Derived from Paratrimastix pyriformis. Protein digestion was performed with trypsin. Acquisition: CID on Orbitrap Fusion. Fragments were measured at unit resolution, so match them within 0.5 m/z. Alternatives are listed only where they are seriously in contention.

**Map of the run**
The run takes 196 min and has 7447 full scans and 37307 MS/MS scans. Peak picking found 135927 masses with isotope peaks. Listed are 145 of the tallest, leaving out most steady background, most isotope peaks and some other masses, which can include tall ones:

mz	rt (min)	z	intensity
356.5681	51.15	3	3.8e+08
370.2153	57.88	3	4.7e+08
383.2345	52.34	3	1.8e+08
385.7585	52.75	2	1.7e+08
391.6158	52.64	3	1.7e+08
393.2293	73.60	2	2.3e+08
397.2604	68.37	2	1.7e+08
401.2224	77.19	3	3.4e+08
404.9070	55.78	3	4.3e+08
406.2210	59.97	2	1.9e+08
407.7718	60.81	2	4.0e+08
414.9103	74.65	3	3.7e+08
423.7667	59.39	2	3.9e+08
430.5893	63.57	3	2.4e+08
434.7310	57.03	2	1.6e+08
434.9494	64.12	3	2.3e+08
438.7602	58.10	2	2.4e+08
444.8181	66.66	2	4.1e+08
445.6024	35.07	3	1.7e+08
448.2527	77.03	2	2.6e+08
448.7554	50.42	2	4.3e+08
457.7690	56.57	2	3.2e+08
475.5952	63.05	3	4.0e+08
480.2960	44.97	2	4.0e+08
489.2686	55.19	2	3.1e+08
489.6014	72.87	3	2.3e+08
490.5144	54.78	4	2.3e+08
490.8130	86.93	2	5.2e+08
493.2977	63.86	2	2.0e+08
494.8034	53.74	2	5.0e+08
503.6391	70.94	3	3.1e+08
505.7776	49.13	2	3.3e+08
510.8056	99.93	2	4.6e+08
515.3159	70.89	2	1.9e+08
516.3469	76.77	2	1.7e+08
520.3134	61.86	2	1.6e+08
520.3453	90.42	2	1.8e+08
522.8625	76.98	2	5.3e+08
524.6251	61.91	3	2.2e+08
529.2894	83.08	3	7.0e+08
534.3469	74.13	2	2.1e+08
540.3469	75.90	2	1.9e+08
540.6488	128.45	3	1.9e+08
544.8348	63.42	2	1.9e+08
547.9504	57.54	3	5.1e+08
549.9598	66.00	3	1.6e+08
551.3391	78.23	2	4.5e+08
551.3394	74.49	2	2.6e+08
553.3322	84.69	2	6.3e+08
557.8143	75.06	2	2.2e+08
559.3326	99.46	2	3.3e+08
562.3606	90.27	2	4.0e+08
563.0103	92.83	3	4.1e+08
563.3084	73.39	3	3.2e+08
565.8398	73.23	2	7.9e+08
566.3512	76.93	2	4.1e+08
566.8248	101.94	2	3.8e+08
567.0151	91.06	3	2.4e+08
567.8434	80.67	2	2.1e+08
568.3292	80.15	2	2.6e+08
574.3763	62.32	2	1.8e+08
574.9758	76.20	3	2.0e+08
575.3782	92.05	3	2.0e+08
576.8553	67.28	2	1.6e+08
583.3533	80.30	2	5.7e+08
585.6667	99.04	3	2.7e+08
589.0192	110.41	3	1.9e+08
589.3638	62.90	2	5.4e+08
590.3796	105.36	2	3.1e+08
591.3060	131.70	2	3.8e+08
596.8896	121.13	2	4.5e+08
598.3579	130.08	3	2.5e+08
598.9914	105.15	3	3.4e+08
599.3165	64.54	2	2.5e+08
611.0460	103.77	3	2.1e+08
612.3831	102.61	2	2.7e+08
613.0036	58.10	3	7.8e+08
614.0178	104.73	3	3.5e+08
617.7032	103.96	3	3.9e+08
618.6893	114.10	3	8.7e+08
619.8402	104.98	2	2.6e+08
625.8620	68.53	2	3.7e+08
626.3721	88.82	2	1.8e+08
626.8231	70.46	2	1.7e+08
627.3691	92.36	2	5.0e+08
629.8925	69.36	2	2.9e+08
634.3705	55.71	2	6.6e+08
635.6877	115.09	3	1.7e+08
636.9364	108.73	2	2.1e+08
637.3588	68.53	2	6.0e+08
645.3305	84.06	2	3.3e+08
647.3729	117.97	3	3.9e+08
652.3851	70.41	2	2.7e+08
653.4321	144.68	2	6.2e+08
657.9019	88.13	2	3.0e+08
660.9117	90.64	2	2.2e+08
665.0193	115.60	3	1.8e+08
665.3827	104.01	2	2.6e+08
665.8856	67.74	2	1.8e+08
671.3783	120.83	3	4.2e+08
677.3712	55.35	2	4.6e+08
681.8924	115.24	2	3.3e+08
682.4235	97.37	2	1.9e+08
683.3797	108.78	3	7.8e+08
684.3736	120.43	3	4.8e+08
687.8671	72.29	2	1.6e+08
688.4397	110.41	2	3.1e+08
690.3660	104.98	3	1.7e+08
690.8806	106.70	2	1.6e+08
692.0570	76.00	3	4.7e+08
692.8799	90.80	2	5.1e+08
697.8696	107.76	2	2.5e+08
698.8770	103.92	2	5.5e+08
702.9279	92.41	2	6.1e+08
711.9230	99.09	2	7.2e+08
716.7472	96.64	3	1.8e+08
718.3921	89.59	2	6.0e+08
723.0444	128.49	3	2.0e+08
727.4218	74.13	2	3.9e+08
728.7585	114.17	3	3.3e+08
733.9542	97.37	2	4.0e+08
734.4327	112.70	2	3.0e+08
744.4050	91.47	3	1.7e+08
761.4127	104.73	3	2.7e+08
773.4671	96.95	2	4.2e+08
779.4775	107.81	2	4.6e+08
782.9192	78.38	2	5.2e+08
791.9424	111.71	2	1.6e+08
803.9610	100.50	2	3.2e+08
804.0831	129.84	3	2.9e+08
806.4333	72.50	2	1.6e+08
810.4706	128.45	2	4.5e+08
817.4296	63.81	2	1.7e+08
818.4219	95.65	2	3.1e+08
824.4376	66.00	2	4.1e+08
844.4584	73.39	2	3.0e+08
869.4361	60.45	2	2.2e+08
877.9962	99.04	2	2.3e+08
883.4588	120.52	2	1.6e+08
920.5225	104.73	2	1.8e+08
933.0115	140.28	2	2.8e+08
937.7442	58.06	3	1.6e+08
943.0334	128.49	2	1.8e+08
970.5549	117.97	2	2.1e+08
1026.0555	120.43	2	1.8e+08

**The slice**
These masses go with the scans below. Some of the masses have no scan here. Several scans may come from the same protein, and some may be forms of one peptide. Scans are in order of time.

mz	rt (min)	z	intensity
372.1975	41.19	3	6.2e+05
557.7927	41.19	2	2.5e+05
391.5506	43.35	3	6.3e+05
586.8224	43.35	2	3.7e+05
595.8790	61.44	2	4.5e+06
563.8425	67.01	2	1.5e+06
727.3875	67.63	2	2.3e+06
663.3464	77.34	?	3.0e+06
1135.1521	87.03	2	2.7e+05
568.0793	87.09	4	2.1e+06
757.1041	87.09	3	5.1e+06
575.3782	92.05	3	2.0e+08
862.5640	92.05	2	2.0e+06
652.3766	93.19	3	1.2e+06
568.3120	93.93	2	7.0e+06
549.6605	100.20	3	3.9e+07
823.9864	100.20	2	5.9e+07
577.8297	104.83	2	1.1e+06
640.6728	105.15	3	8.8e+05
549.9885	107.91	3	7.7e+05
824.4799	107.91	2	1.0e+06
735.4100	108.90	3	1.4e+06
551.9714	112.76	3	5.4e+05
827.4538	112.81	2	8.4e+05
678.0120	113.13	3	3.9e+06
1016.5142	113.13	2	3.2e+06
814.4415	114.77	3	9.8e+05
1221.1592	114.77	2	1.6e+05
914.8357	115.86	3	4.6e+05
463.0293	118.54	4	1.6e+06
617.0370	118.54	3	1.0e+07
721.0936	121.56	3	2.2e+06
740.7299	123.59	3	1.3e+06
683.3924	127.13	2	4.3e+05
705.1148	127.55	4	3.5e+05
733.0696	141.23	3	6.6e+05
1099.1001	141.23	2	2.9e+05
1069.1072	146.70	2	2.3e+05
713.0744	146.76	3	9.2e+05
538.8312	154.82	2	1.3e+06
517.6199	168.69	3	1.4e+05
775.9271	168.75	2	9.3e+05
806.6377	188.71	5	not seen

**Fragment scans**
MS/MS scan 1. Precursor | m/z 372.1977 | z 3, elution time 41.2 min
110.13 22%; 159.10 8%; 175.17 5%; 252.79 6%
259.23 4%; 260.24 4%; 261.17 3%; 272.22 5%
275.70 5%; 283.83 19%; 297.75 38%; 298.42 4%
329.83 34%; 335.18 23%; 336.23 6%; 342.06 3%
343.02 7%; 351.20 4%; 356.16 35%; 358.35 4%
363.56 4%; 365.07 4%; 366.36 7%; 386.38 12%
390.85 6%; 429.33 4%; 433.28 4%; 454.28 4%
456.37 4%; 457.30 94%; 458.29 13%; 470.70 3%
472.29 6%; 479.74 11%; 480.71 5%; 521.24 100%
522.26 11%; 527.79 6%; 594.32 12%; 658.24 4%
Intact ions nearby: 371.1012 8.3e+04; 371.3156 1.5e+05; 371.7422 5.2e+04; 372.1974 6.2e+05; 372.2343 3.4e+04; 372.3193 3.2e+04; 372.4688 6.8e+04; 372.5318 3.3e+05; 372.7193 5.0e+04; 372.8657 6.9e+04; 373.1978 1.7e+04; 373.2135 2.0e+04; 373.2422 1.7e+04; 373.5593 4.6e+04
Peak labels: 175.17: y1 | 335.18: y2 | 521.24: y3 | 658.24: y4 | 329.83: y4(2+) | 386.38: b2 | 457.30: b3 | 594.32: b4 | 297.75: b4(2+) | 390.85: b5(2+) | 259.23: a1 | 358.35: a2 | 429.33: a3 | 110.13: imm(H) | 159.10: imm(W) | 458.29: b3 M+1 | 522.26: y3 M+1
Candidates:
#1 (+229.16)-GVAHWC(+57.02)R (prob. 99%)
Protein: RNA helicase (PAPYR_2425, A0ABQ8UQD0)

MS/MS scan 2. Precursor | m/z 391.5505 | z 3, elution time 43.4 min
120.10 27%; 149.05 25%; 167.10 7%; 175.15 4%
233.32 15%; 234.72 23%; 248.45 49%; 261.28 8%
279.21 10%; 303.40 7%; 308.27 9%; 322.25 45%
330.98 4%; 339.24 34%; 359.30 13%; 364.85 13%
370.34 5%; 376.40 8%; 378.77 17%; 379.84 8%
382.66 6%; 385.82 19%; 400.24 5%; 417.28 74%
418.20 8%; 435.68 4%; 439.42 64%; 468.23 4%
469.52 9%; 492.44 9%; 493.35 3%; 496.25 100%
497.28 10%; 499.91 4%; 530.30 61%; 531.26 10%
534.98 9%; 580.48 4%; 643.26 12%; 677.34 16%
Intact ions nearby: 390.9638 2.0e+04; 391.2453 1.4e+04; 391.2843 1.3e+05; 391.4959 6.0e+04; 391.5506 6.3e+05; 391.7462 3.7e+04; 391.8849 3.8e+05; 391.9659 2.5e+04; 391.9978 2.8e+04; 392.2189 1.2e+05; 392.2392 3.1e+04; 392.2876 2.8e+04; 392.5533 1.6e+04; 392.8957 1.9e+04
Peak labels: 175.15: y1 | 417.28: y3 | 530.30: y4 | 677.34: y5 | 339.24: y5(2+) | 359.30: b1 | 496.25: b2 | 248.45: b2(2+) | 643.26: b3 | 322.25: b3(2+) | 378.77: b4(2+) | 435.68: b5(2+) | 499.91: b6(2+) | 400.24: y3-NH3 | 468.23: a2 | 385.82: precursor-H2O(3+) | 120.10: imm(F) | 418.20: y3 M+1 | 497.28: b2 M+1 | 531.26: y4 M+1
Candidates:
#1 (+229.16)-EHFLNQR (prob. 99%)
Protein: RNA helicase (PAPYR_2425, A0ABQ8UQD0)

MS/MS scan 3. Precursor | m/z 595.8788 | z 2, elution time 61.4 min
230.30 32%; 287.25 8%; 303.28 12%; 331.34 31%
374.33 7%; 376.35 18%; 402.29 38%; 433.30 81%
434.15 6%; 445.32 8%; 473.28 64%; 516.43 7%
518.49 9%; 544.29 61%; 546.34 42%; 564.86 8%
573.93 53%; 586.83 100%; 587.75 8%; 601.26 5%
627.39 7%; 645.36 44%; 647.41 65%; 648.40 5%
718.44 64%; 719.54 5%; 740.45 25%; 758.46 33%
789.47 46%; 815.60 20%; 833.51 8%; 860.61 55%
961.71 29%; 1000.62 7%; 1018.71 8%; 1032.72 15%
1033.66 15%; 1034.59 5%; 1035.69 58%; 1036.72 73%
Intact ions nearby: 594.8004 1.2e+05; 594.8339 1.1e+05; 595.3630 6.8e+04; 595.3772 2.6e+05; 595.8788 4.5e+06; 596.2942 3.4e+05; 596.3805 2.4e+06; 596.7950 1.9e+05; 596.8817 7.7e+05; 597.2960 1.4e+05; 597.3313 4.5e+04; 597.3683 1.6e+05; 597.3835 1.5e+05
Peak labels: 376.35: y1 | 433.30: y2 | 546.34: y3 | 647.41: y4 | 718.44: y5 | 789.47: y6 | 860.61: y7 | 331.34: b1 | 402.29: b2 | 473.28: b3 | 544.29: b4 | 645.36: b5 | 758.46: b6 | 815.60: b7 | 627.39: b5-H2O | 740.45: b6-H2O | 303.28: a1 | 374.33: a2 | 445.32: a3 | 516.43: a4 | 586.83: precursor-H2O(2+) | 434.15: y2 M+1 | 648.40: y4 M+1 | 719.54: y5 M+1
Candidates:
#1 (+229.16)-TAAATIGK(+229.16) (prob. 99%)
Protein: Nucleolar GTP-binding protein 2 (PAPYR_4925, A0ABQ8UL22)

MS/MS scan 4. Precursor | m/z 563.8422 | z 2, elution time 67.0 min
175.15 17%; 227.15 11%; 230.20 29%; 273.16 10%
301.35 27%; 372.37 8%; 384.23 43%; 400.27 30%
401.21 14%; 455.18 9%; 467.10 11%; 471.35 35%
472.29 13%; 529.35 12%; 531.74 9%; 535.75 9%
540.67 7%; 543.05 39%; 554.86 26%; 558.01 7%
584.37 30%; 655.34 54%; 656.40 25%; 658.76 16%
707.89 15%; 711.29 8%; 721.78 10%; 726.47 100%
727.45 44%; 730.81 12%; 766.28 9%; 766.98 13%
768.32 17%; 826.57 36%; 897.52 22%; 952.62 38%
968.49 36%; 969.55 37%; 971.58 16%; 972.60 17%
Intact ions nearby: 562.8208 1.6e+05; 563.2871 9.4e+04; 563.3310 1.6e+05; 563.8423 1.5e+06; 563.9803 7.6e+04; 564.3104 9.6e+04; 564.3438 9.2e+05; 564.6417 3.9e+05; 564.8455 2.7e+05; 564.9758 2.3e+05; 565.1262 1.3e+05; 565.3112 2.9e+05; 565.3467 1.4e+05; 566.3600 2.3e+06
Peak labels: 175.15: y1 | 401.21: y3 | 472.29: y4 | 656.40: y6 | 727.45: y7 | 826.57: y8 | 301.35: b1 | 400.27: b2 | 471.35: b3 | 584.37: b4 | 655.34: b5 | 726.47: b6 | 952.62: b8 | 384.23: y3-NH3 | 455.18: y4-NH3 | 273.16: a1 | 372.37: a2 | 554.86: precursor-H2O(2+)
Candidates:
#1 (+229.16)-AVALAAPER (prob. 99%)
Protein: Tail specific protease domain-containing protein (PAPYR_5963, A0ABQ8UIP2)

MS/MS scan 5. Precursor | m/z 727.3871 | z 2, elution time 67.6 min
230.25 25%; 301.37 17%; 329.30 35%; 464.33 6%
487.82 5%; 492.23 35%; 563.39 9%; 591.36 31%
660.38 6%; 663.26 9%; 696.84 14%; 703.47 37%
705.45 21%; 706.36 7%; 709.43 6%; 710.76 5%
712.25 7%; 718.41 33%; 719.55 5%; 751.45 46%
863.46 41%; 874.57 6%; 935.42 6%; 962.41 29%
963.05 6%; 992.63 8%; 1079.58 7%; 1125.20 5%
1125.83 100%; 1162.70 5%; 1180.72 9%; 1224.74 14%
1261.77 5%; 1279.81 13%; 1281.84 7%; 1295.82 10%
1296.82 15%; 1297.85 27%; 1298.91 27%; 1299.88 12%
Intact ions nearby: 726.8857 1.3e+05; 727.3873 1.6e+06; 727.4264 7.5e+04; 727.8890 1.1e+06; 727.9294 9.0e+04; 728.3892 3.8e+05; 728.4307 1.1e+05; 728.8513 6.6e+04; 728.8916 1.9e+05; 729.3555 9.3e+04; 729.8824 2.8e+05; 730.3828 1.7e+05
Peak labels: 703.47: y7 | 863.46: y8 | 962.41: y9 | 1125.83: y10 | 329.30: b1 | 492.23: b2 | 591.36: b3 | 751.45: b4 | 935.42: b6 | 992.63: b7 | 1079.58: b8 | 1180.72: b9 | 1279.81: b10 | 1162.70: b9-H2O | 1261.77: b10-H2O | 301.37: a1 | 464.33: a2 | 563.39: a3 or y10(2+) | 718.41: precursor-H2O(2+)
Candidates:
#1 (+229.16)-VYVC(+57.02)PSGSTVR (prob. 99%)
Protein: Twinfilin (PAPYR_4858, A0ABQ8UPP7)

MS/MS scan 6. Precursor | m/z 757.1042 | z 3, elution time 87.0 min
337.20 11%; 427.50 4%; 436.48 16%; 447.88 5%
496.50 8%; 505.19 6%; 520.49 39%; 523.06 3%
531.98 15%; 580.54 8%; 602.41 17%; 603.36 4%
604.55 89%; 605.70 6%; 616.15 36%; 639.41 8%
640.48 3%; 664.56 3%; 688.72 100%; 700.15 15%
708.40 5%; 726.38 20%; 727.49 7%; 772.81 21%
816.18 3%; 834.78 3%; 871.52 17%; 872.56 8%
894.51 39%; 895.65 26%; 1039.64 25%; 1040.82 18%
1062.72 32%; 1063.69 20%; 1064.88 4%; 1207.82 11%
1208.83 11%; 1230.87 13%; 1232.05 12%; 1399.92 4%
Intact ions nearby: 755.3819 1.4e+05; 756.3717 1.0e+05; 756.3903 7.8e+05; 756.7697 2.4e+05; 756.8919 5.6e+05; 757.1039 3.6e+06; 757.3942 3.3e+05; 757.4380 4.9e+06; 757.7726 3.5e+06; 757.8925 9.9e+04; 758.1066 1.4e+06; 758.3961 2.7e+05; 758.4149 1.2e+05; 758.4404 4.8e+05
Peak labels: 505.19: y2 | 602.41: y3 | 871.52: y6 | 436.48: y6(2+) | 1039.64: y8 | 520.49: y8(2+) | 1207.82: y10 | 604.55: y10(2+) | 688.72: y12(2+) | 772.81: y14(2+) | 816.18: y15(2+) | 639.41: b5 | 726.38: b6 | 894.51: b8 | 447.88: b8(2+) | 496.50: b9(2+) | 1062.72: b10 | 531.98: b10(2+) | 580.54: b11(2+) | 1230.87: b12 | 616.15: b12(2+) | 664.56: b13(2+) | 700.15: b14(2+) | 834.78: b17(2+) | 708.40: b6-H2O | 523.06: b10-H2O(2+) | 603.36: y3 M+1 | 640.48: b5 M+1 | 727.49: b6 M+1 | 872.56: y6 M+1 | 895.65: b8 M+1 | 1040.82: y8 M+1 | 1063.69: b10 M+1 | 1232.05: b12 M+1
Candidates:
#1 (+229.16)-AAPAVSPAPAPAPAPATPEK(+229.16) (prob. 90%)
Protein: Nucleolar GTP-binding protein 2 (PAPYR_4925, A0ABQ8UL22)

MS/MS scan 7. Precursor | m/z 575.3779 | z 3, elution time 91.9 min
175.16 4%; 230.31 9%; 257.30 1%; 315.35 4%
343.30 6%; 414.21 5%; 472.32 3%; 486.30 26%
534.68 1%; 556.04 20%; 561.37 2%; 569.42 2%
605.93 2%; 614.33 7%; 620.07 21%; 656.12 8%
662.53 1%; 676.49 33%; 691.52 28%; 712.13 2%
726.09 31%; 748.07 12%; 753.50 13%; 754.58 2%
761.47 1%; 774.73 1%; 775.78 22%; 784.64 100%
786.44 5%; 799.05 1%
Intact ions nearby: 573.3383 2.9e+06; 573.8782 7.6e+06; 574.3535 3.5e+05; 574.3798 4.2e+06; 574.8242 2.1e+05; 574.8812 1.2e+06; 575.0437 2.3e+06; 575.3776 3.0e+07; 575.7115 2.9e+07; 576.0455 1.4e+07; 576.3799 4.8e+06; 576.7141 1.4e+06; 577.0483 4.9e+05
Peak labels: 175.16: y1 | 486.30: y4 | 753.50: y7 | 556.04: y8(2+) | 656.12: y10(2+) | 691.52: y11(2+) | 343.30: b1 | 414.21: b2 | 614.33: b4 | 620.07: b8(2+) | 676.49: b9(2+) | 726.09: b10(2+) | 775.78: b11(2+) | 315.35: a1 | 754.58: y7 M+1
Candidates:
#1 (+229.16)-IAAEK(+229.16)PAVLVVR (prob. 99%)
Protein: Phosphoglycerate dehydrogenase (PAPYR_6384, A0ABQ8UHT1)

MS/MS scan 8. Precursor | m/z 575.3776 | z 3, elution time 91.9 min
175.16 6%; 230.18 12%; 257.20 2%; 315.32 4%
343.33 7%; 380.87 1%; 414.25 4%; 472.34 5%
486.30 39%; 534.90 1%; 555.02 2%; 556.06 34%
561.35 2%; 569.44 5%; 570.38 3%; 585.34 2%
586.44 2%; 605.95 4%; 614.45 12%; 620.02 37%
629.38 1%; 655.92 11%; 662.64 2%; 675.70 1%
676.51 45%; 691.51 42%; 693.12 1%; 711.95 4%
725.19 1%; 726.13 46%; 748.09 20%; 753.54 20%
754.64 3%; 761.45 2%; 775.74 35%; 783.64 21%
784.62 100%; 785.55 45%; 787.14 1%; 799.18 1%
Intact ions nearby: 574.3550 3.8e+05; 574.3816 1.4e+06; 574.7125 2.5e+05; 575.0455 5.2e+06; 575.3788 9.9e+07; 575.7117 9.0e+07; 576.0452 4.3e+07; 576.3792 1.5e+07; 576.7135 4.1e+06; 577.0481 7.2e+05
Same precursor as scan 7 and at about the same time. The peaks in common include scan 7's b10(2+), b11(2+), y1, y4, y7, y8(2+), y10(2+) and y11(2+).
Peak labels: 175.16: y1 | 486.30: y4 | 753.54: y7 | 556.06: y8(2+) | 655.92: y10(2+) | 691.51: y11(2+) | 343.33: b1 | 414.25: b2 | 614.45: b4 | 620.02: b8(2+) | 676.51: b9(2+) | 726.13: b10(2+) | 775.74: b11(2+) | 315.32: a1 | 569.44: precursor-H2O(3+) | 754.64: y7 M+1
Candidates:
#1 (+229.16)-IAAEK(+229.16)PAVLVVR (prob. 99%)
Protein: Phosphoglycerate dehydrogenase (PAPYR_6384, A0ABQ8UHT1)

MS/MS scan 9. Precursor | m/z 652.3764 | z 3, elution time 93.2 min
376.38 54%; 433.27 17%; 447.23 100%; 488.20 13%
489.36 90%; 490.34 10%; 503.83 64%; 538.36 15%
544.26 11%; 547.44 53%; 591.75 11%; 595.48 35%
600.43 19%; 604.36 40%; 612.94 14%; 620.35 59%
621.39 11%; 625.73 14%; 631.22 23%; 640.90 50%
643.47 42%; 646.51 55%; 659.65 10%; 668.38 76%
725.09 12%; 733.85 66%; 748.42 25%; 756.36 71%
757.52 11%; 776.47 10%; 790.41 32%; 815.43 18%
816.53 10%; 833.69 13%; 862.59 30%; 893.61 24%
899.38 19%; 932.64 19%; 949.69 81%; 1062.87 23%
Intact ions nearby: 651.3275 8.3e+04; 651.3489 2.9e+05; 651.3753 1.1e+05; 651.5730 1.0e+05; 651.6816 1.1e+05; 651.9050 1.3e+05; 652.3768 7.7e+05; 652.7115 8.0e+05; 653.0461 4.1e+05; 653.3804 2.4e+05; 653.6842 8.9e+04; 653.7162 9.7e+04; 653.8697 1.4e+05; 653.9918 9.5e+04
Peak labels: 376.38: y1 | 489.36: y2 | 620.35: y3 | 748.42: y4 | 862.59: y5 | 949.69: y6 | 1062.87: y7 | 600.43: y8(2+) | 544.26: b3 | 643.47: b4 | 756.36: b5 | 893.61: b6 | 447.23: b6(2+) | 503.83: b7(2+) | 547.44: b8(2+) | 604.36: b9(2+) | 668.38: b10(2+) | 733.85: b11(2+) | 790.41: b12(2+) | 932.64: y6-NH3 | 538.36: b8-H2O(2+) | 659.65: b10-H2O(2+) | 725.09: b11-H2O(2+) | 646.51: precursor-H2O(3+) | 490.34: y2 M+1 | 621.39: y3 M+1 | 757.52: b5 M+1
Candidates:
#1 (+229.16)-ENAVLHLSNQMIK(+229.16) (prob. 99%)
Protein: Signal peptidase complex subunit 3 (PAPYR_10384, A0ABQ8UBW0)

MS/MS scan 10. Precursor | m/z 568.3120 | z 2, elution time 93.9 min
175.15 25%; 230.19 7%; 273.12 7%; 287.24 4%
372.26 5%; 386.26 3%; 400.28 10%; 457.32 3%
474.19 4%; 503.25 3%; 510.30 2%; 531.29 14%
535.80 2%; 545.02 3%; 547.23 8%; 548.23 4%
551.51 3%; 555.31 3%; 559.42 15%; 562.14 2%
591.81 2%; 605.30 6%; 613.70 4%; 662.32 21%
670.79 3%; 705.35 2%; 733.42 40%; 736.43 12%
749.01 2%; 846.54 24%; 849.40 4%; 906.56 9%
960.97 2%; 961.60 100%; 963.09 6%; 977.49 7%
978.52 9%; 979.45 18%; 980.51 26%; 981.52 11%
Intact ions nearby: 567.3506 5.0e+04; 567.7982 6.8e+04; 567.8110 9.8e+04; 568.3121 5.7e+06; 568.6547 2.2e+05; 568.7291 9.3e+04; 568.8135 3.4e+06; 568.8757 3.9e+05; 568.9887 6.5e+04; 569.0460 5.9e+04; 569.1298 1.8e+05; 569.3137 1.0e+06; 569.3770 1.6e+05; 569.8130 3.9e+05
Peak labels: 175.15: y1 | 474.19: y4 | 605.30: y5 | 736.43: y6 | 849.40: y7 | 287.24: b1 | 400.28: b2 | 531.29: b3 | 662.32: b4 | 733.42: b5 | 846.54: b6 | 961.60: b7 | 273.12: y2-NH3 | 386.26: y3-NH3 | 457.32: y4-NH3 | 372.26: a2 | 503.25: a3 | 559.42: precursor-H2O(2+)
Candidates:
#1 (+229.16)-GLMMAIDR (prob. 99%)
Protein: Phosphoglycerate dehydrogenase (PAPYR_6384, A0ABQ8UHT1)

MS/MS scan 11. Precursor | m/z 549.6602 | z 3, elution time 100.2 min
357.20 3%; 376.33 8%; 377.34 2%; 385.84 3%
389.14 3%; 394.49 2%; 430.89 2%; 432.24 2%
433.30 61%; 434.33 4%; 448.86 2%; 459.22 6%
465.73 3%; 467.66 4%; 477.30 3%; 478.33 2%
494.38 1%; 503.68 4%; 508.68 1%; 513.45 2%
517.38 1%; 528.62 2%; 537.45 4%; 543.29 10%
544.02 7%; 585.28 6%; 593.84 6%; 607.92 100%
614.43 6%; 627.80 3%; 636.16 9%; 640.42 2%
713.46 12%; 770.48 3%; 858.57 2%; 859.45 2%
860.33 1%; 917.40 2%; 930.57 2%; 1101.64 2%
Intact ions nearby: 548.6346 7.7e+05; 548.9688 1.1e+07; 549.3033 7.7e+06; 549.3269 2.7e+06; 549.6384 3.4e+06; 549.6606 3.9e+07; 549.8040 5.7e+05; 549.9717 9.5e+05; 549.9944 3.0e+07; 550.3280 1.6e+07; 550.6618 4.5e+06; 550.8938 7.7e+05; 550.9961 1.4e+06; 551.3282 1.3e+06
Peak labels: 376.33: y1 | 433.30: y2 | 467.66: y7(2+) | 614.43: b4 | 713.46: b5 | 770.48: b6 | 385.84: b6(2+) | 930.57: b7 | 465.73: b7(2+) | 1101.64: b9 | 607.92: b10(2+) | 636.16: b11(2+) | 377.34: y1 M+1 | 434.33: y2 M+1
Candidates:
#1 (+229.16)-TLGLVGC(+57.02)GNIGK(+229.16) (prob. 99%)
Protein: Phosphoglycerate dehydrogenase (PAPYR_6384, A0ABQ8UHT1)

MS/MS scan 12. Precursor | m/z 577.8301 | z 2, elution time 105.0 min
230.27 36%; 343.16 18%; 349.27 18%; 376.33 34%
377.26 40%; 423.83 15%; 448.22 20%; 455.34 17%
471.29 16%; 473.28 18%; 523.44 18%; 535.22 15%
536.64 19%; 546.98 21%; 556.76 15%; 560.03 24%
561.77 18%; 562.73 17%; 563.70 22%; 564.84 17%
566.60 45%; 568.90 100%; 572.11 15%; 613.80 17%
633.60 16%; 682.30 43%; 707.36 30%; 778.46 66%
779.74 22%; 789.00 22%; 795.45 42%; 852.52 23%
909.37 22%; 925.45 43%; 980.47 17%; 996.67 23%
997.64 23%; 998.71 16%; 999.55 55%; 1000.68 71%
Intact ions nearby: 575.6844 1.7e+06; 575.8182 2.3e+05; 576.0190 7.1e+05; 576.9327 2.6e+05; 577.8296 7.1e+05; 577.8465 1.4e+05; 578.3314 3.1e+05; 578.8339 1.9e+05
Peak labels: 473.28: y5 | 707.36: y7 | 778.46: y8 | 377.26: b1 | 448.22: b2 | 535.22: b3 | 682.30: b4 | 795.45: b5 | 852.52: b6 | 909.37: b7 | 980.47: b8 | 343.16: y4-NH3 | 349.27: a1 | 568.90: precursor-H2O(2+)
Candidates:
#1 (+229.16)-FASFLGGAR (prob. 99%)
Protein: RNA helicase (PAPYR_2425, A0ABQ8UQD0)

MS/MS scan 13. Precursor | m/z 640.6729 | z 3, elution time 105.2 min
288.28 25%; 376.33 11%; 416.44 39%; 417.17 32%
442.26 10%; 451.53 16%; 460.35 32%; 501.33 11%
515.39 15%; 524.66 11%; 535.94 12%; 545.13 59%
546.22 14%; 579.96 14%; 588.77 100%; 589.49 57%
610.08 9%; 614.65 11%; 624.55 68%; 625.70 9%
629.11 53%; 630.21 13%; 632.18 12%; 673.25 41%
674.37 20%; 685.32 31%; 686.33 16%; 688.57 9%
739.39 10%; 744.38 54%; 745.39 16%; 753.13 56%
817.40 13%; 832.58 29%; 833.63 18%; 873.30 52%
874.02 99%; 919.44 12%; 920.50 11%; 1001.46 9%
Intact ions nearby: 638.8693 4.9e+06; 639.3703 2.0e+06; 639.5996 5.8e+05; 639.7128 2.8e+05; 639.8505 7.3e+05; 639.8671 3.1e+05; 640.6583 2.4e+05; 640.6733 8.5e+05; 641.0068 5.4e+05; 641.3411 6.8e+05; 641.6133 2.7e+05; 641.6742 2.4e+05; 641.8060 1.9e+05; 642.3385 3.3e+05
Peak labels: 288.28: y2 | 416.44: y3 | 673.25: y5 | 744.38: y6 | 1001.46: y8 | 501.33: y8(2+) | 442.26: b2 | 685.32: b4 | 832.58: b5 | 919.44: b6 | 524.66: b7(2+) | 588.77: b8(2+) | 624.55: b9(2+) | 688.57: b10(2+) | 753.13: b11(2+) | 817.40: b12(2+) | 535.94: y9-H2O(2+) | 515.39: b7-H2O(2+) | 579.96: b8-H2O(2+) | 545.13: y4 or y9(2+) | 873.30: y7 or b13(2+) | 674.37: y5 M+1 | 686.33: b4 M+1 | 745.39: y6 M+1 | 833.63: b5 M+1
Candidates:
#1 (+229.16)-IVDQFSQEAQEQIR (prob. 99%)
Protein: Phosphoglycerate dehydrogenase (PAPYR_6384, A0ABQ8UHT1)

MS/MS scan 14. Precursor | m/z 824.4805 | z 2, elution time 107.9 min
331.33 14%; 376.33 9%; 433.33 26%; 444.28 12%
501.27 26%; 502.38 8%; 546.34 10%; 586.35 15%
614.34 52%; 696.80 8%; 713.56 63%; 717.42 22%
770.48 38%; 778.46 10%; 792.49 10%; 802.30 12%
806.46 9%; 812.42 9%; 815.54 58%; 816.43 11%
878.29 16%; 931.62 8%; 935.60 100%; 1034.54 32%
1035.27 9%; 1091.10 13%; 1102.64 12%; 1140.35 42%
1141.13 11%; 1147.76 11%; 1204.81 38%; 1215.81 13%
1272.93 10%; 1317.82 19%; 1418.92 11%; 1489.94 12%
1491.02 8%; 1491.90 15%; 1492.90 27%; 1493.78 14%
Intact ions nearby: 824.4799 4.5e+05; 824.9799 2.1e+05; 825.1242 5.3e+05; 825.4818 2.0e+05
Compared with scan 11, the neutral mass is about 0.99 Da heavier. Recurring here: that scan's b4, b5, b6, y1 and y2.
Peak labels: 376.33: y1 | 433.33: y2 | 546.34: y3 | 878.29: y6 | 935.60: y7 | 1034.54: y8 | 1147.76: y9 | 1204.81: y10 | 1317.82: y11 | 331.33: b1 | 444.28: b2 | 501.27: b3 | 614.34: b4 | 713.56: b5 | 770.48: b6 | 1102.64: b9 | 1215.81: b10 | 1272.93: b11 | 586.35: a4 | 815.54: precursor-H2O(2+) | 502.38: b3 M+1
Candidates:
#1 (+229.16)-TLGLVGC(+57.02)GN(+0.98)IGK(+229.16) (prob. 95%)
Protein: Phosphoglycerate dehydrogenase (PAPYR_6384, A0ABQ8UHT1)

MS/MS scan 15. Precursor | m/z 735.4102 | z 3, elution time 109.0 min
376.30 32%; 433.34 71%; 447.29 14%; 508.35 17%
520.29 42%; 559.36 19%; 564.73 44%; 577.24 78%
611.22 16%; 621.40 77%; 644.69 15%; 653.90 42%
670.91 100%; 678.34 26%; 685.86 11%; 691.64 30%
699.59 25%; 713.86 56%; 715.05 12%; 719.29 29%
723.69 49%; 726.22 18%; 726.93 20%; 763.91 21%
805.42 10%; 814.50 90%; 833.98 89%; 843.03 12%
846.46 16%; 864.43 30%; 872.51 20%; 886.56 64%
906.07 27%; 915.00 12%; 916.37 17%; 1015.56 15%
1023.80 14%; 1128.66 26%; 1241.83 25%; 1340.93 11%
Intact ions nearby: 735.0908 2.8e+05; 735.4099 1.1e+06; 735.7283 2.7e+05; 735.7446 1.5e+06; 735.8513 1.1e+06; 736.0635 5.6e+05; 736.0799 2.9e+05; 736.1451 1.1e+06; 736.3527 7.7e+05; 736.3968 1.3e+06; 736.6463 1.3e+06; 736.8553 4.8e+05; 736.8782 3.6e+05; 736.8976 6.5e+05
Peak labels: 376.30: y1 | 433.34: y2 | 520.29: y3 | 577.24: y4 | 678.34: y5 | 864.43: y7 | 1015.56: b8 | 508.35: b8(2+) | 1128.66: b9 | 564.73: b9(2+) | 1241.83: b10 | 621.40: b10(2+) | 1340.93: b11 | 670.91: b11(2+) | 699.59: b12(2+) | 763.91: b13(2+) | 814.50: b14(2+) | 843.03: b15(2+) | 886.56: b16(2+) | 559.36: y4-H2O | 846.46: y7-H2O | 805.42: b14-H2O(2+) | 833.98: b15-H2O(2+) | 906.07: b17-H2O(2+)
Candidates:
#1 (+229.16)-EVGASDNLIIVGETGSGK(+229.16) (prob. 99%)
Protein: RNA helicase (PAPYR_2425, A0ABQ8UQD0)

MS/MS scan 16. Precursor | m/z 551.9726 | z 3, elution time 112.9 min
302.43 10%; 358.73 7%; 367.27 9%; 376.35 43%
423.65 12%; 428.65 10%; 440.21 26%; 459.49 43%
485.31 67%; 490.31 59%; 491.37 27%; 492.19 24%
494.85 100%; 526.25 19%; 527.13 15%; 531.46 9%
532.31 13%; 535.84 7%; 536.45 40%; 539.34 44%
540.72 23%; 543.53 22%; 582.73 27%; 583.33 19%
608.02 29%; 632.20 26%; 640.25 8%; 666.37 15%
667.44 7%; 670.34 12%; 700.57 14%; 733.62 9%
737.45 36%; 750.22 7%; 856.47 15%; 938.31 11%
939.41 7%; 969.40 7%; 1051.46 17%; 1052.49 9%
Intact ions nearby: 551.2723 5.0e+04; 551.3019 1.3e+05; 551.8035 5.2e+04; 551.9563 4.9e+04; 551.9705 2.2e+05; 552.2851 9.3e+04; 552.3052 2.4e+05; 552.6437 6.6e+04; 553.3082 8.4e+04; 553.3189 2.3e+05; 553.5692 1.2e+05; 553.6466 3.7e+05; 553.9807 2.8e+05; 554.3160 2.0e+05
Peak labels: 440.21: y4 | 666.37: y6 | 737.45: y7 | 459.49: b7(2+) | 494.85: b8(2+) | 608.02: b10(2+) | 700.57: b12(2+) | 750.22: b13(2+) | 485.31: b3-H2O | 376.35: a2 | 667.44: y6 M+1
Candidates:
#1 (+229.16)-SSVVDEAALINAVH (prob. 85%)
Protein: Phosphoglycerate dehydrogenase (PAPYR_6384, A0ABQ8UHT1)

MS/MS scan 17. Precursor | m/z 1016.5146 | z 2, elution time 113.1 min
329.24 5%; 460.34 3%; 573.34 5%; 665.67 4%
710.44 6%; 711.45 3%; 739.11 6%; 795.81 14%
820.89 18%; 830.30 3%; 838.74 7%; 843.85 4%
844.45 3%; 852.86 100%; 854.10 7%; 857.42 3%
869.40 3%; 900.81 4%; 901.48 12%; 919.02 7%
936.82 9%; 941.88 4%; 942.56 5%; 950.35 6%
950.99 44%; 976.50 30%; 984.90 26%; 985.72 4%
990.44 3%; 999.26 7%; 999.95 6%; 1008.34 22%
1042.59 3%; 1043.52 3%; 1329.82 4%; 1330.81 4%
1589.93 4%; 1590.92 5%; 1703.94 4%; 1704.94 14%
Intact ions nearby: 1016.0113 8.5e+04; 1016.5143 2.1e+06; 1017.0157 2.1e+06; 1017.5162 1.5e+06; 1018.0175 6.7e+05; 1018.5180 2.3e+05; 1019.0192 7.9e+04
Peak labels: 329.24: y3 | 990.44: y9 | 460.34: b2 | 573.34: b3 | 710.44: b4 | 857.42: b5 | 1042.59: b7 | 1329.82: b10 | 1589.93: b12 | 795.81: b12(2+) | 1703.94: b13 | 852.86: b13(2+) | 950.99: b15(2+) | 1008.34: precursor-NH3(2+) | 711.45: b4 M+1 | 1330.81: b10 M+1
Candidates:
#1 (+229.16)-MVLHFGQTGEM(+15.99)LNPVN (prob. 99%)
Protein: Phosphoglycerate dehydrogenase (PAPYR_6384, A0ABQ8UHT1)

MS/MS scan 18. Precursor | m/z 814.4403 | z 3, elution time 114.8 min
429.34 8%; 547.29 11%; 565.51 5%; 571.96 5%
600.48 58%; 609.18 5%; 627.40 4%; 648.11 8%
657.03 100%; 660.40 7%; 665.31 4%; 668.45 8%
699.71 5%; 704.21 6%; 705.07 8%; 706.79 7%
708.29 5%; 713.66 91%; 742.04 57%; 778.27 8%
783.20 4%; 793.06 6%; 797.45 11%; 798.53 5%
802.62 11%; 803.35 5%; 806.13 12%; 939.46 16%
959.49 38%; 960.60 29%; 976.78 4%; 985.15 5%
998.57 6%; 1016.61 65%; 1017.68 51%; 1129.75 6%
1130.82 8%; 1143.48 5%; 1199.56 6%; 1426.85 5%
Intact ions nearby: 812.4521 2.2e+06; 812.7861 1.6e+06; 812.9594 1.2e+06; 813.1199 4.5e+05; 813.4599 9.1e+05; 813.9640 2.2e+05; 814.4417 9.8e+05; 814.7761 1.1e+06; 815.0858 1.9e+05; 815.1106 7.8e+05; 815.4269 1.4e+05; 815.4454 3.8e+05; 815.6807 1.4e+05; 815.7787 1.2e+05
Peak labels: 547.29: y5 | 660.40: y6 | 959.49: y9 | 1016.61: y10 | 1129.75: y11 | 565.51: y11(2+) | 429.34: b2 | 668.45: b5 | 1199.56: b10 | 600.48: b10(2+) | 657.03: b11(2+) | 713.66: b12(2+) | 742.04: b13(2+) | 976.78: b18(2+) | 648.11: b11-H2O(2+) | 939.46: b17-H2O(2+) or b17-NH3(2+) | 960.60: y9 M+1 | 1017.68: y10 M+1
Candidates:
#1 (+229.16)-QAPAASEEEGLIGPTTLGTTLR (prob. 90%)
Protein: RNA helicase (PAPYR_2425, A0ABQ8UQD0)

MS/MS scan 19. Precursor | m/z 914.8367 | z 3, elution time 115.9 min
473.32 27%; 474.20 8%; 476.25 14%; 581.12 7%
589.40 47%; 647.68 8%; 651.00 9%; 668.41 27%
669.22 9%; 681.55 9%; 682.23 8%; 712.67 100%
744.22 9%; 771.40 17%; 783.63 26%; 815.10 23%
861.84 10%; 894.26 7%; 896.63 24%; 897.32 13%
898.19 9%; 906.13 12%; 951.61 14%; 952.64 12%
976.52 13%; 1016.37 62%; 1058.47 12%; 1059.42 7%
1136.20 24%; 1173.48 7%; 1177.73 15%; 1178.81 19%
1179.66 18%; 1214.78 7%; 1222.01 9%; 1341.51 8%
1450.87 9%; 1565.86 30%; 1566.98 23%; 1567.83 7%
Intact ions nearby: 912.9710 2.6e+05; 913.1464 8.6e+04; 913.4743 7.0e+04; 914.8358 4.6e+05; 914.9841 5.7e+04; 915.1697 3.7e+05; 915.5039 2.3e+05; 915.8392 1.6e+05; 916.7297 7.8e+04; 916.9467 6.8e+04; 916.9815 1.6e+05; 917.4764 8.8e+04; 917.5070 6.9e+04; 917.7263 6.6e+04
Peak labels: 473.32: y2 | 712.67: y5 | 951.61: y8 | 476.25: y8(2+) | 1177.73: y10 | 589.40: y10(2+) | 668.41: b5 | 1450.87: b13 | 1565.86: b14 | 1016.37: b19(2+) | 976.52: b8-NH3 | 681.55: b12-H2O(2+) | 783.63: y6 or b14(2+) | 896.63: b16(2+) or b7 | 474.20: y2 M+1 | 669.22: b5 M+1 | 1566.98: b14 M+1
Candidates:
#1 (+229.16)-GPQGVPMPTATLADPEPAAPAAPK(+229.16) (prob. 90%)
Protein: RNA helicase (PAPYR_2425, A0ABQ8UQD0)

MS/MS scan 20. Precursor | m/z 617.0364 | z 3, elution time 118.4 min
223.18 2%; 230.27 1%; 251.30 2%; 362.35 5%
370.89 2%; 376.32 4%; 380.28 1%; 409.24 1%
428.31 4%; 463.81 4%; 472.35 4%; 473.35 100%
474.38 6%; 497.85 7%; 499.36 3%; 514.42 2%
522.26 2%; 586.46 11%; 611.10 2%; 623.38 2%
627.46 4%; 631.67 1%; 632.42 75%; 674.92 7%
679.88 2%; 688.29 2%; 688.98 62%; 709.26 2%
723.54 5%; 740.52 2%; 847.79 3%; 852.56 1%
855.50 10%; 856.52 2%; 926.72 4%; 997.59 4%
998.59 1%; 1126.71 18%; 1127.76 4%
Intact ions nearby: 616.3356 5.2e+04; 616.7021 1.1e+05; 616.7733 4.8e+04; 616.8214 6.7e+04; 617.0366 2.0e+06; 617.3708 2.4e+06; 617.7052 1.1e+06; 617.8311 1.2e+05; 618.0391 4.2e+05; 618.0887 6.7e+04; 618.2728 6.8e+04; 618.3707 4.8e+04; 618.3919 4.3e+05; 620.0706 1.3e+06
Peak labels: 376.32: y1 | 473.35: y2 | 586.46: y3 | 362.35: y4(2+) | 852.56: y5 | 497.85: y7(2+) | 627.46: b4 | 740.52: b5 | 855.50: b6 | 428.31: b6(2+) | 926.72: b7 | 463.81: b7(2+) | 997.59: b8 | 499.36: b8(2+) | 1126.71: b9 | 632.42: b10(2+) | 688.98: b11(2+) | 623.38: b10-H2O(2+) | 611.10: precursor-H2O(3+) | 474.38: y2 M+1 | 856.52: b6 M+1 | 998.59: b8 M+1 | 1127.76: b9 M+1
Candidates:
#1 (+229.16)-VANLLDAAEHIPK(+229.16) (prob. 99%)
Protein: Nucleolar GTP-binding protein 2 (PAPYR_4925, A0ABQ8UL22)

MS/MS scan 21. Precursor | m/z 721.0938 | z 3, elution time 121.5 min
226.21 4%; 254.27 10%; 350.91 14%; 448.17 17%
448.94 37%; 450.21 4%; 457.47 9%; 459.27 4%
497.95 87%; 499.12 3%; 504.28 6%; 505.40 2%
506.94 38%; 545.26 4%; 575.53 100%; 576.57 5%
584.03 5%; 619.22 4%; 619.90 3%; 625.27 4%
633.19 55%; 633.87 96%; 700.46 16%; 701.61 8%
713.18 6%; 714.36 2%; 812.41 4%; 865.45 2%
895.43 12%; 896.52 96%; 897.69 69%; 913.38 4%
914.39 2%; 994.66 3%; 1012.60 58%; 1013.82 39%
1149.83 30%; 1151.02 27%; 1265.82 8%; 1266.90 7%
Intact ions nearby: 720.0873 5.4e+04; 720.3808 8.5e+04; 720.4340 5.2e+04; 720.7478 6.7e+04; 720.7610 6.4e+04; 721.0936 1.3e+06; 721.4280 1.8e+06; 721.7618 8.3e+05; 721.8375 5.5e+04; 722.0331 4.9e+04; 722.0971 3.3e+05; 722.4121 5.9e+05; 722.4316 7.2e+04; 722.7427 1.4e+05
Peak labels: 504.28: y3 | 700.46: y5 | 350.91: y5(2+) | 896.52: y7 | 448.94: y7(2+) | 1149.83: y10 | 575.53: y10(2+) | 545.26: b3 | 713.18: b5 | 812.41: b6 | 913.38: b7 | 457.47: b7(2+) | 1012.60: b8 | 506.94: b8(2+) | 584.03: b10(2+) | 1265.82: b11 | 633.19: b11(2+) | 895.43: b7-H2O | 994.66: b8-H2O | 505.40: y3 M+1 | 701.61: y5 M+1 | 714.36: b5 M+1 | 897.69: y7 M+1 | 914.39: b7 M+1 | 1151.02: y10 M+1 | 1266.90: b11 M+1
Candidates:
#1 (+229.16)-EDAPAVTVPGVPVPVGAK(+229.16) (prob. 99%)
Protein: Nucleolar GTP-binding protein 2 (PAPYR_4925, A0ABQ8UL22)

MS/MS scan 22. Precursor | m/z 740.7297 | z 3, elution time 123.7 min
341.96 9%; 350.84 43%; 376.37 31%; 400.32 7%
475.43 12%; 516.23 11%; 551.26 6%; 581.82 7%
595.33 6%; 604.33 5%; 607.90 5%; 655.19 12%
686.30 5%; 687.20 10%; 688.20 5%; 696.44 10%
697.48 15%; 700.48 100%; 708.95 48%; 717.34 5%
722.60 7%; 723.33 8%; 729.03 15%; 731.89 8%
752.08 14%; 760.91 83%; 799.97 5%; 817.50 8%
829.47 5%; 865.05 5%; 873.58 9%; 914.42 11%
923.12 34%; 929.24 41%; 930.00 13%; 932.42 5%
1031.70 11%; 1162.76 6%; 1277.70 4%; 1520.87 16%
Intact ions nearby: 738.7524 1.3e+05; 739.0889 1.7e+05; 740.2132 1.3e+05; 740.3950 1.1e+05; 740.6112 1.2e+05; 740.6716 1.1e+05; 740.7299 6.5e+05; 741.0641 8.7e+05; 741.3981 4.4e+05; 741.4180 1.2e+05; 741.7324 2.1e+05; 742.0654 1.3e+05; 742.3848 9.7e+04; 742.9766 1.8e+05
Peak labels: 376.37: y1 | 475.43: y2 | 700.48: y4 | 350.84: y4(2+) | 829.47: y5 | 595.33: y8(2+) | 400.32: b2 | 817.50: b6 | 1031.70: b8 | 516.23: b8(2+) | 1162.76: b9 | 581.82: b9(2+) | 1277.70: b10 | 696.44: b11(2+) | 1520.87: b12 | 760.91: b12(2+) | 873.58: b14(2+) | 923.12: b15(2+) | 752.08: y11(2+) or b12-H2O(2+)
Candidates:
#1 (+229.16)-GIW(+3.99)AGVDVMDNEPQVK(+229.16) (prob. 85%)
Protein: Phosphoglycerate dehydrogenase (PAPYR_6384, A0ABQ8UHT1)

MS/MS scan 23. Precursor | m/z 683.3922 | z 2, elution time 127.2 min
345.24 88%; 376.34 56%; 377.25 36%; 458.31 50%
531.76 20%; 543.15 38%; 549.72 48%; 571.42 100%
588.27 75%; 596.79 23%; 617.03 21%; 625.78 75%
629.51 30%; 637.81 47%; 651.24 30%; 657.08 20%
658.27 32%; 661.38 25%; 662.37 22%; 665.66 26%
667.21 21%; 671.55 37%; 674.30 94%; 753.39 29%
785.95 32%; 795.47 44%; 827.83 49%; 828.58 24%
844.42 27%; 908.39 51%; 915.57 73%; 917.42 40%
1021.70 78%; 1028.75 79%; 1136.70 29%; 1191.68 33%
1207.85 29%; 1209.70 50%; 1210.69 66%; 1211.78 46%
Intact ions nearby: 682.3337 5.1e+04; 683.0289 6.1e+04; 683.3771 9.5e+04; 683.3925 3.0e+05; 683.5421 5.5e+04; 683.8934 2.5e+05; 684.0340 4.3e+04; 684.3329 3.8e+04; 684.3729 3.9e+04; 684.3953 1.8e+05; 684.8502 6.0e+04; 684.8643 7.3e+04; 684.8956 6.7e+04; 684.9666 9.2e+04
Peak labels: 795.47: y6 | 908.39: y7 | 1021.70: y8 | 345.24: b1 | 458.31: b2 | 571.42: b3 | 844.42: b5 | 915.57: b6 | 1028.75: b7 | 1191.68: b8 | 674.30: precursor-H2O(2+)
Candidates:
#1 (+229.16)-DLLLC(+57.02)ALYR (prob. 95%)
Protein: Glucokinase regulatory protein (PAPYR_9112, A0ABQ8UCW1)

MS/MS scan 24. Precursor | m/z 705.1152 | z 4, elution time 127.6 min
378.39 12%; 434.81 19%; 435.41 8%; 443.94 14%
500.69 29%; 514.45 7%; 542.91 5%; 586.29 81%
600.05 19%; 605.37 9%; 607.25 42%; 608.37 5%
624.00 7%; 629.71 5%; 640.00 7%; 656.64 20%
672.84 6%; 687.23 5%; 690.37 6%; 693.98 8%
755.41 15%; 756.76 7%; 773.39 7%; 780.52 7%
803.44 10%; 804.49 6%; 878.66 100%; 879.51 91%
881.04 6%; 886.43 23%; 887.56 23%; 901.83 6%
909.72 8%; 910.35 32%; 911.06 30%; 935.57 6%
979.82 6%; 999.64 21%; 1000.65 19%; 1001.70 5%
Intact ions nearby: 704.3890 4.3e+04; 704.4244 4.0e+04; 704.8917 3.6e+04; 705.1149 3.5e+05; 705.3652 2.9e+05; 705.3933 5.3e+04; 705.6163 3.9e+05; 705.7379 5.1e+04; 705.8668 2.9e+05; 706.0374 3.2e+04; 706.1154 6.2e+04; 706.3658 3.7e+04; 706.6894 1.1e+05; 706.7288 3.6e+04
Peak labels: nothing assigned
Candidates: unidentified

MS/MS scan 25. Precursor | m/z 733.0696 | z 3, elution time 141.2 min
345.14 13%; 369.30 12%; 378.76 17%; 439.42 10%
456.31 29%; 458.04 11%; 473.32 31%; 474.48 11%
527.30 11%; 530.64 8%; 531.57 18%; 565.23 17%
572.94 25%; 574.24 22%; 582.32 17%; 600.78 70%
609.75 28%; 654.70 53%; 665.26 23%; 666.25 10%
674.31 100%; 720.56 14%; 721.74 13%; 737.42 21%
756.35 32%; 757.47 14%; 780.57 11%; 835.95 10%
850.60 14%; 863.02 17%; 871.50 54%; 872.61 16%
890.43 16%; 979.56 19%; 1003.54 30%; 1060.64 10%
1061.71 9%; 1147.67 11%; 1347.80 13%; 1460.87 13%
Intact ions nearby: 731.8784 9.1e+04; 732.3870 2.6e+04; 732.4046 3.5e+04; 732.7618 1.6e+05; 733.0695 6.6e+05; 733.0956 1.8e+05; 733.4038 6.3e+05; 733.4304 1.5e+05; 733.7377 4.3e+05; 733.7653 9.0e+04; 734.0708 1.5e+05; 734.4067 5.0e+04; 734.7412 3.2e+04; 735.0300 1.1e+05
Peak labels: 456.31: y4 | 527.30: y5 | 737.42: y7 | 369.30: y7(2+) | 850.60: y8 | 979.56: y9 | 654.70: y13(2+) | 890.43: b6 | 1003.54: b7 | 1060.64: b8 | 530.64: b8(2+) | 1147.67: b9 | 574.24: b9(2+) | 609.75: b10(2+) | 1347.80: b11 | 674.31: b11(2+) | 1460.87: b12 | 835.95: b14(2+) | 871.50: b15(2+) | 565.23: b9-H2O(2+) | 600.78: b10-H2O(2+) | 665.26: b11-H2O(2+)
Candidates:
#1 (+229.16)-TTDDDILGSAEIPLAPIAR (prob. 99%)
Protein: C2 domain-containing protein (PAPYR_10211, A0ABQ8UBG2)

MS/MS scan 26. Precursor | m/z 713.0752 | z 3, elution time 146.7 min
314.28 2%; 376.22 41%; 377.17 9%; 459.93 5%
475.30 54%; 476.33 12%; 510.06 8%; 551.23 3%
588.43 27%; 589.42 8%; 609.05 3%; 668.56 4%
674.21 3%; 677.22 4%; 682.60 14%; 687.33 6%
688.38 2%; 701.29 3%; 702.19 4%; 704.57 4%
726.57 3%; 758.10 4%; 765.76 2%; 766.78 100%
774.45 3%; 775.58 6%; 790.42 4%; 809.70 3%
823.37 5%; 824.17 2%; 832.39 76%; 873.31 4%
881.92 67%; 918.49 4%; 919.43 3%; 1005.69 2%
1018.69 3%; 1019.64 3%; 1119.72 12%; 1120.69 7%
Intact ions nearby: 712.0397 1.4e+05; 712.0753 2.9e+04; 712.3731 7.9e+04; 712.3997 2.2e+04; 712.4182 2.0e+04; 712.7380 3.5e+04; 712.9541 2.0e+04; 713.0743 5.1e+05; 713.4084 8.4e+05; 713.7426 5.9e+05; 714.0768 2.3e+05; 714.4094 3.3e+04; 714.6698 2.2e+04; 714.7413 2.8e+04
Peak labels: 376.22: y1 | 475.30: y2 | 588.43: y3 | 687.33: y4 | 774.45: y5 | 1018.69: y7 | 677.22: b4 | 790.42: b5 | 918.49: b6 | 1119.72: b8 | 682.60: b10(2+) | 775.58: b12(2+) | 832.39: b13(2+) | 881.92: b14(2+) | 551.23: b8-H2O(2+) | 377.17: y1 M+1 | 476.33: y2 M+1 | 589.42: y3 M+1 | 688.38: y4 M+1 | 919.43: b6 M+1 | 1019.64: y7 M+1 | 1120.69: b8 M+1
Candidates:
#1 (+229.16)-DFANIQSNPFSVLVK(+229.16) (prob. 99%)
Protein: Nucleolar GTP-binding protein 2 (PAPYR_4925, A0ABQ8UL22)

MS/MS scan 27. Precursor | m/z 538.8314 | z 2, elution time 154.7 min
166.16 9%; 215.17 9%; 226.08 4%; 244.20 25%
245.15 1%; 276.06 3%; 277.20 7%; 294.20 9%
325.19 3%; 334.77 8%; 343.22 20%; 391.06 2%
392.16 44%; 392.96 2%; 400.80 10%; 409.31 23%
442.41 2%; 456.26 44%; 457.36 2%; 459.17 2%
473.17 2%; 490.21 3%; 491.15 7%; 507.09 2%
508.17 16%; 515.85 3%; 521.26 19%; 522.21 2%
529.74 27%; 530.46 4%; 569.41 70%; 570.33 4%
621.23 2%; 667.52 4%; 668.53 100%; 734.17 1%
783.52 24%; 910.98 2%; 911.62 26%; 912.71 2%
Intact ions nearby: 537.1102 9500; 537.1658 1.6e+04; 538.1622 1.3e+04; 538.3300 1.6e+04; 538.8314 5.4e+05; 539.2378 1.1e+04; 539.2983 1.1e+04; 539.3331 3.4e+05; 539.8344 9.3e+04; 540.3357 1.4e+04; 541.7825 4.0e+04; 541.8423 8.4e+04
Peak labels: 166.16: y1 | 294.20: y2 | 409.31: y3 | 508.17: y4 | 621.23: y5 | 343.22: b1 | 456.26: b2 | 569.41: b3 | 668.53: b4 | 783.52: b5 | 911.62: b6 | 276.06: y2-H2O | 277.20: y2-NH3 | 392.16: y3-NH3 | 490.21: y4-H2O | 491.15: y4-NH3 | 529.74: precursor-H2O(2+) | 457.36: b2 M+1 | 570.33: b3 M+1 | 912.71: b6 M+1
Candidates:
#1 (+229.16)-ILIVDQF (prob. 99%)
Protein: Phosphoglycerate dehydrogenase (PAPYR_6384, A0ABQ8UHT1)

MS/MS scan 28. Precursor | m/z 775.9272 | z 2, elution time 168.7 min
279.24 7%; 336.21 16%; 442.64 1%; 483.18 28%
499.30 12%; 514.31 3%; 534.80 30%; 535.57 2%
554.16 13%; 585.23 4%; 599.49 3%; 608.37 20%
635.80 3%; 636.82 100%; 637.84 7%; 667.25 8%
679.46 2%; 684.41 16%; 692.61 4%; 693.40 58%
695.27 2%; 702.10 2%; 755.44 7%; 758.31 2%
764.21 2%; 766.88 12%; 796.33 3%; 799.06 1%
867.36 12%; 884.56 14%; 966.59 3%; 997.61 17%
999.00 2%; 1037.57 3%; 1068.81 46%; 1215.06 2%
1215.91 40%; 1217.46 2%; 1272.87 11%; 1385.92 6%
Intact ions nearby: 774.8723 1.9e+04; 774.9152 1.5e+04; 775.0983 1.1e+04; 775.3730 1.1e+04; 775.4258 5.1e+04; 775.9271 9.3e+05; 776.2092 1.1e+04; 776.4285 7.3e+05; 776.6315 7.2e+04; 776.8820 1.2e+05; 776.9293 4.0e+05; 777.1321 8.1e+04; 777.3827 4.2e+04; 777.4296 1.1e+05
Peak labels: 279.24: y2 | 336.21: y3 | 483.18: y4 | 554.16: y5 | 667.25: y6 | 796.33: y7 | 867.36: y8 | 966.59: y9 | 1037.57: y10 | 514.31: b3 | 585.23: b4 | 684.41: b5 | 755.44: b6 | 884.56: b7 | 997.61: b8 | 1068.81: b9 | 1215.91: b10 | 1272.87: b11 | 1385.92: b12 | 766.88: precursor-H2O(2+)
Candidates:
#1 (+229.16)-NAVAVAELAFGLM(+15.99) (prob. 99%)
Protein: Phosphoglycerate dehydrogenase (PAPYR_6384, A0ABQ8UHT1)

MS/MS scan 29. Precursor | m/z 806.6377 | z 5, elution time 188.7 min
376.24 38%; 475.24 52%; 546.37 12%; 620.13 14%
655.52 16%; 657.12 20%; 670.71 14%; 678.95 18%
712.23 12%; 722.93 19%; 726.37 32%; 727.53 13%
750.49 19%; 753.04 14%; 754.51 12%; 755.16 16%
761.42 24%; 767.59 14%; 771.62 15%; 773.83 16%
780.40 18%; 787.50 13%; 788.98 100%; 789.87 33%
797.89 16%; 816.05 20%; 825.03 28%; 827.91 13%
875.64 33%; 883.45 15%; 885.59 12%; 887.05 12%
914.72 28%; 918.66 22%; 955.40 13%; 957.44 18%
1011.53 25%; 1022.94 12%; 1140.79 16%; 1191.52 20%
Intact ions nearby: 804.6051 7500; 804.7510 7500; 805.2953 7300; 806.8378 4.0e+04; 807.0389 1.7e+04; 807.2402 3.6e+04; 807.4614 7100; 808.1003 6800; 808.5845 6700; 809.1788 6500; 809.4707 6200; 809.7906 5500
Peak labels: 376.24: y1 | 475.24: y2 | 546.37: y3 | 825.03: y15(2+) | 875.64: y16(2+) | 726.37: b14(2+) | 1140.79: b24(2+) | 1191.52: b25(2+)
Candidates:
#1 (+229.16)-GGLLEGPQADAAAATAAAATAAAETGAGDSLLAGFITAVK(+229.16) (prob. 60%)
Protein: Nucleolar GTP-binding protein 2 (PAPYR_4925, A0ABQ8UL22), if the peptide is right

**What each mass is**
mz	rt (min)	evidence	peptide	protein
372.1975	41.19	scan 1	(+229.16)-GVAHWC(+57.02)R	RNA helicase (A0ABQ8UQD0)
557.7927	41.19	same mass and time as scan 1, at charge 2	(+229.16)-GVAHWC(+57.02)R	RNA helicase (A0ABQ8UQD0)
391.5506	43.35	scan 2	(+229.16)-EHFLNQR	RNA helicase (A0ABQ8UQD0)
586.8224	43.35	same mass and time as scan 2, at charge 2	(+229.16)-EHFLNQR	RNA helicase (A0ABQ8UQD0)
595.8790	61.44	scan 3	(+229.16)-TAAATIGK(+229.16)	Nucleolar GTP-binding protein 2 (A0ABQ8UL22)
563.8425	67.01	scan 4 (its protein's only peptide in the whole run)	(+229.16)-AVALAAPER	Tail specific protease domain-containing protein (A0ABQ8UIP2) (rests on one peptide)
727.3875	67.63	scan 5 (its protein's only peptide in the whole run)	(+229.16)-VYVC(+57.02)PSGSTVR	Twinfilin (A0ABQ8UPP7) (rests on one peptide)
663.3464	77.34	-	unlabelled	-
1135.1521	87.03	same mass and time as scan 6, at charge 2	(+229.16)-AAPAVSPAPAPAPAPATPEK(+229.16)	Nucleolar GTP-binding protein 2 (A0ABQ8UL22)
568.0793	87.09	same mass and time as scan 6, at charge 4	(+229.16)-AAPAVSPAPAPAPAPATPEK(+229.16)	Nucleolar GTP-binding protein 2 (A0ABQ8UL22)
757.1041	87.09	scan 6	(+229.16)-AAPAVSPAPAPAPAPATPEK(+229.16)	Nucleolar GTP-binding protein 2 (A0ABQ8UL22)
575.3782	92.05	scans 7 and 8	(+229.16)-IAAEK(+229.16)PAVLVVR	Phosphoglycerate dehydrogenase (A0ABQ8UHT1)
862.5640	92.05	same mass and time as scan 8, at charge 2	(+229.16)-IAAEK(+229.16)PAVLVVR	Phosphoglycerate dehydrogenase (A0ABQ8UHT1)
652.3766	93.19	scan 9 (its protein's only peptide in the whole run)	(+229.16)-ENAVLHLSNQMIK(+229.16)	Signal peptidase complex subunit 3 (A0ABQ8UBW0) (rests on one peptide)
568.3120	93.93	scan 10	(+229.16)-GLMMAIDR	Phosphoglycerate dehydrogenase (A0ABQ8UHT1)
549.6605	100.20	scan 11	(+229.16)-TLGLVGC(+57.02)GNIGK(+229.16)	Phosphoglycerate dehydrogenase (A0ABQ8UHT1)
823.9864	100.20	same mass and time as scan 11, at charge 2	(+229.16)-TLGLVGC(+57.02)GNIGK(+229.16)	Phosphoglycerate dehydrogenase (A0ABQ8UHT1)
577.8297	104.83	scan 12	(+229.16)-FASFLGGAR	RNA helicase (A0ABQ8UQD0)
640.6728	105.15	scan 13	(+229.16)-IVDQFSQEAQEQIR	Phosphoglycerate dehydrogenase (A0ABQ8UHT1)
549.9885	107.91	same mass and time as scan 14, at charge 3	(+229.16)-TLGLVGC(+57.02)GN(+0.98)IGK(+229.16)	Phosphoglycerate dehydrogenase (A0ABQ8UHT1)
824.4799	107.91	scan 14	(+229.16)-TLGLVGC(+57.02)GN(+0.98)IGK(+229.16)	Phosphoglycerate dehydrogenase (A0ABQ8UHT1)
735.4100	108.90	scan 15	(+229.16)-EVGASDNLIIVGETGSGK(+229.16)	RNA helicase (A0ABQ8UQD0)
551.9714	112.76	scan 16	(+229.16)-SSVVDEAALINAVH	Phosphoglycerate dehydrogenase (A0ABQ8UHT1)
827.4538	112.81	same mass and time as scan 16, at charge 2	(+229.16)-SSVVDEAALINAVH	Phosphoglycerate dehydrogenase (A0ABQ8UHT1)
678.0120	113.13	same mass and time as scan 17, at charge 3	(+229.16)-MVLHFGQTGEM(+15.99)LNPVN	Phosphoglycerate dehydrogenase (A0ABQ8UHT1)
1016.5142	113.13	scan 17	(+229.16)-MVLHFGQTGEM(+15.99)LNPVN	Phosphoglycerate dehydrogenase (A0ABQ8UHT1)
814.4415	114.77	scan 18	(+229.16)-QAPAASEEEGLIGPTTLGTTLR	RNA helicase (A0ABQ8UQD0)
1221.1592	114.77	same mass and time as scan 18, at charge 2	(+229.16)-QAPAASEEEGLIGPTTLGTTLR	RNA helicase (A0ABQ8UQD0)
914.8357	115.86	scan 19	(+229.16)-GPQGVPMPTATLADPEPAAPAAPK(+229.16)	RNA helicase (A0ABQ8UQD0)
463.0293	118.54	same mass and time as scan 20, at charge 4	(+229.16)-VANLLDAAEHIPK(+229.16)	Nucleolar GTP-binding protein 2 (A0ABQ8UL22)
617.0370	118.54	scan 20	(+229.16)-VANLLDAAEHIPK(+229.16)	Nucleolar GTP-binding protein 2 (A0ABQ8UL22)
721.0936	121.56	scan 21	(+229.16)-EDAPAVTVPGVPVPVGAK(+229.16)	Nucleolar GTP-binding protein 2 (A0ABQ8UL22)
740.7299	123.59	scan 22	(+229.16)-GIW(+3.99)AGVDVMDNEPQVK(+229.16)	Phosphoglycerate dehydrogenase (A0ABQ8UHT1)
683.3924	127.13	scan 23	(+229.16)-DLLLC(+57.02)ALYR	Glucokinase regulatory protein (A0ABQ8UCW1)
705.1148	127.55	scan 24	unlabelled	-
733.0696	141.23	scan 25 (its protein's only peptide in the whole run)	(+229.16)-TTDDDILGSAEIPLAPIAR	C2 domain-containing protein (A0ABQ8UBG2) (rests on one peptide)
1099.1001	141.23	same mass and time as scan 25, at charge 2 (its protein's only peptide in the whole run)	(+229.16)-TTDDDILGSAEIPLAPIAR	C2 domain-containing protein (A0ABQ8UBG2) (rests on one peptide)
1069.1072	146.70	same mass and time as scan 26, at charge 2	(+229.16)-DFANIQSNPFSVLVK(+229.16)	Nucleolar GTP-binding protein 2 (A0ABQ8UL22)
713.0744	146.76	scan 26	(+229.16)-DFANIQSNPFSVLVK(+229.16)	Nucleolar GTP-binding protein 2 (A0ABQ8UL22)
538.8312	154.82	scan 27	(+229.16)-ILIVDQF	Phosphoglycerate dehydrogenase (A0ABQ8UHT1)
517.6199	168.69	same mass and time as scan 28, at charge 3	(+229.16)-NAVAVAELAFGLM(+15.99)	Phosphoglycerate dehydrogenase (A0ABQ8UHT1)
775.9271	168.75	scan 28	(+229.16)-NAVAVAELAFGLM(+15.99)	Phosphoglycerate dehydrogenase (A0ABQ8UHT1)
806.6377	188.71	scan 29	(+229.16)-GGLLEGPQADAAAATAAAATAAAETGAGDSLLAGFITAVK(+229.16) (uncertain)	Nucleolar GTP-binding protein 2 (A0ABQ8UL22), if the peptide is right

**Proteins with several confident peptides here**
- Scans 1, 2, 12, 15, 18 and 19: 6 peptides of RNA helicase (PAPYR_2425, A0ABQ8UQD0). These scans cover residues 60-77, 249-257, 381-402, 684-697 and 852-875 of its 922 residues.
- Scans 3, 6, 20, 21 and 26: 5 peptides of Nucleolar GTP-binding protein 2 (PAPYR_4925, A0ABQ8UL22). These scans cover residues 84-98, 401-413, 487-504, 702-709 and 834-853 of its 923 residues. Scan 29 may belong here too.
- Scans 7, 8, 10, 11, 13, 14, 16, 17, 22, 27 and 28: 9 peptides of Phosphoglycerate dehydrogenase (PAPYR_6384, A0ABQ8UHT1). These scans cover residues 27-42, 63-74, 122-139, 168-179, 259-272, 275-290 and 328-343 of its 343 residues.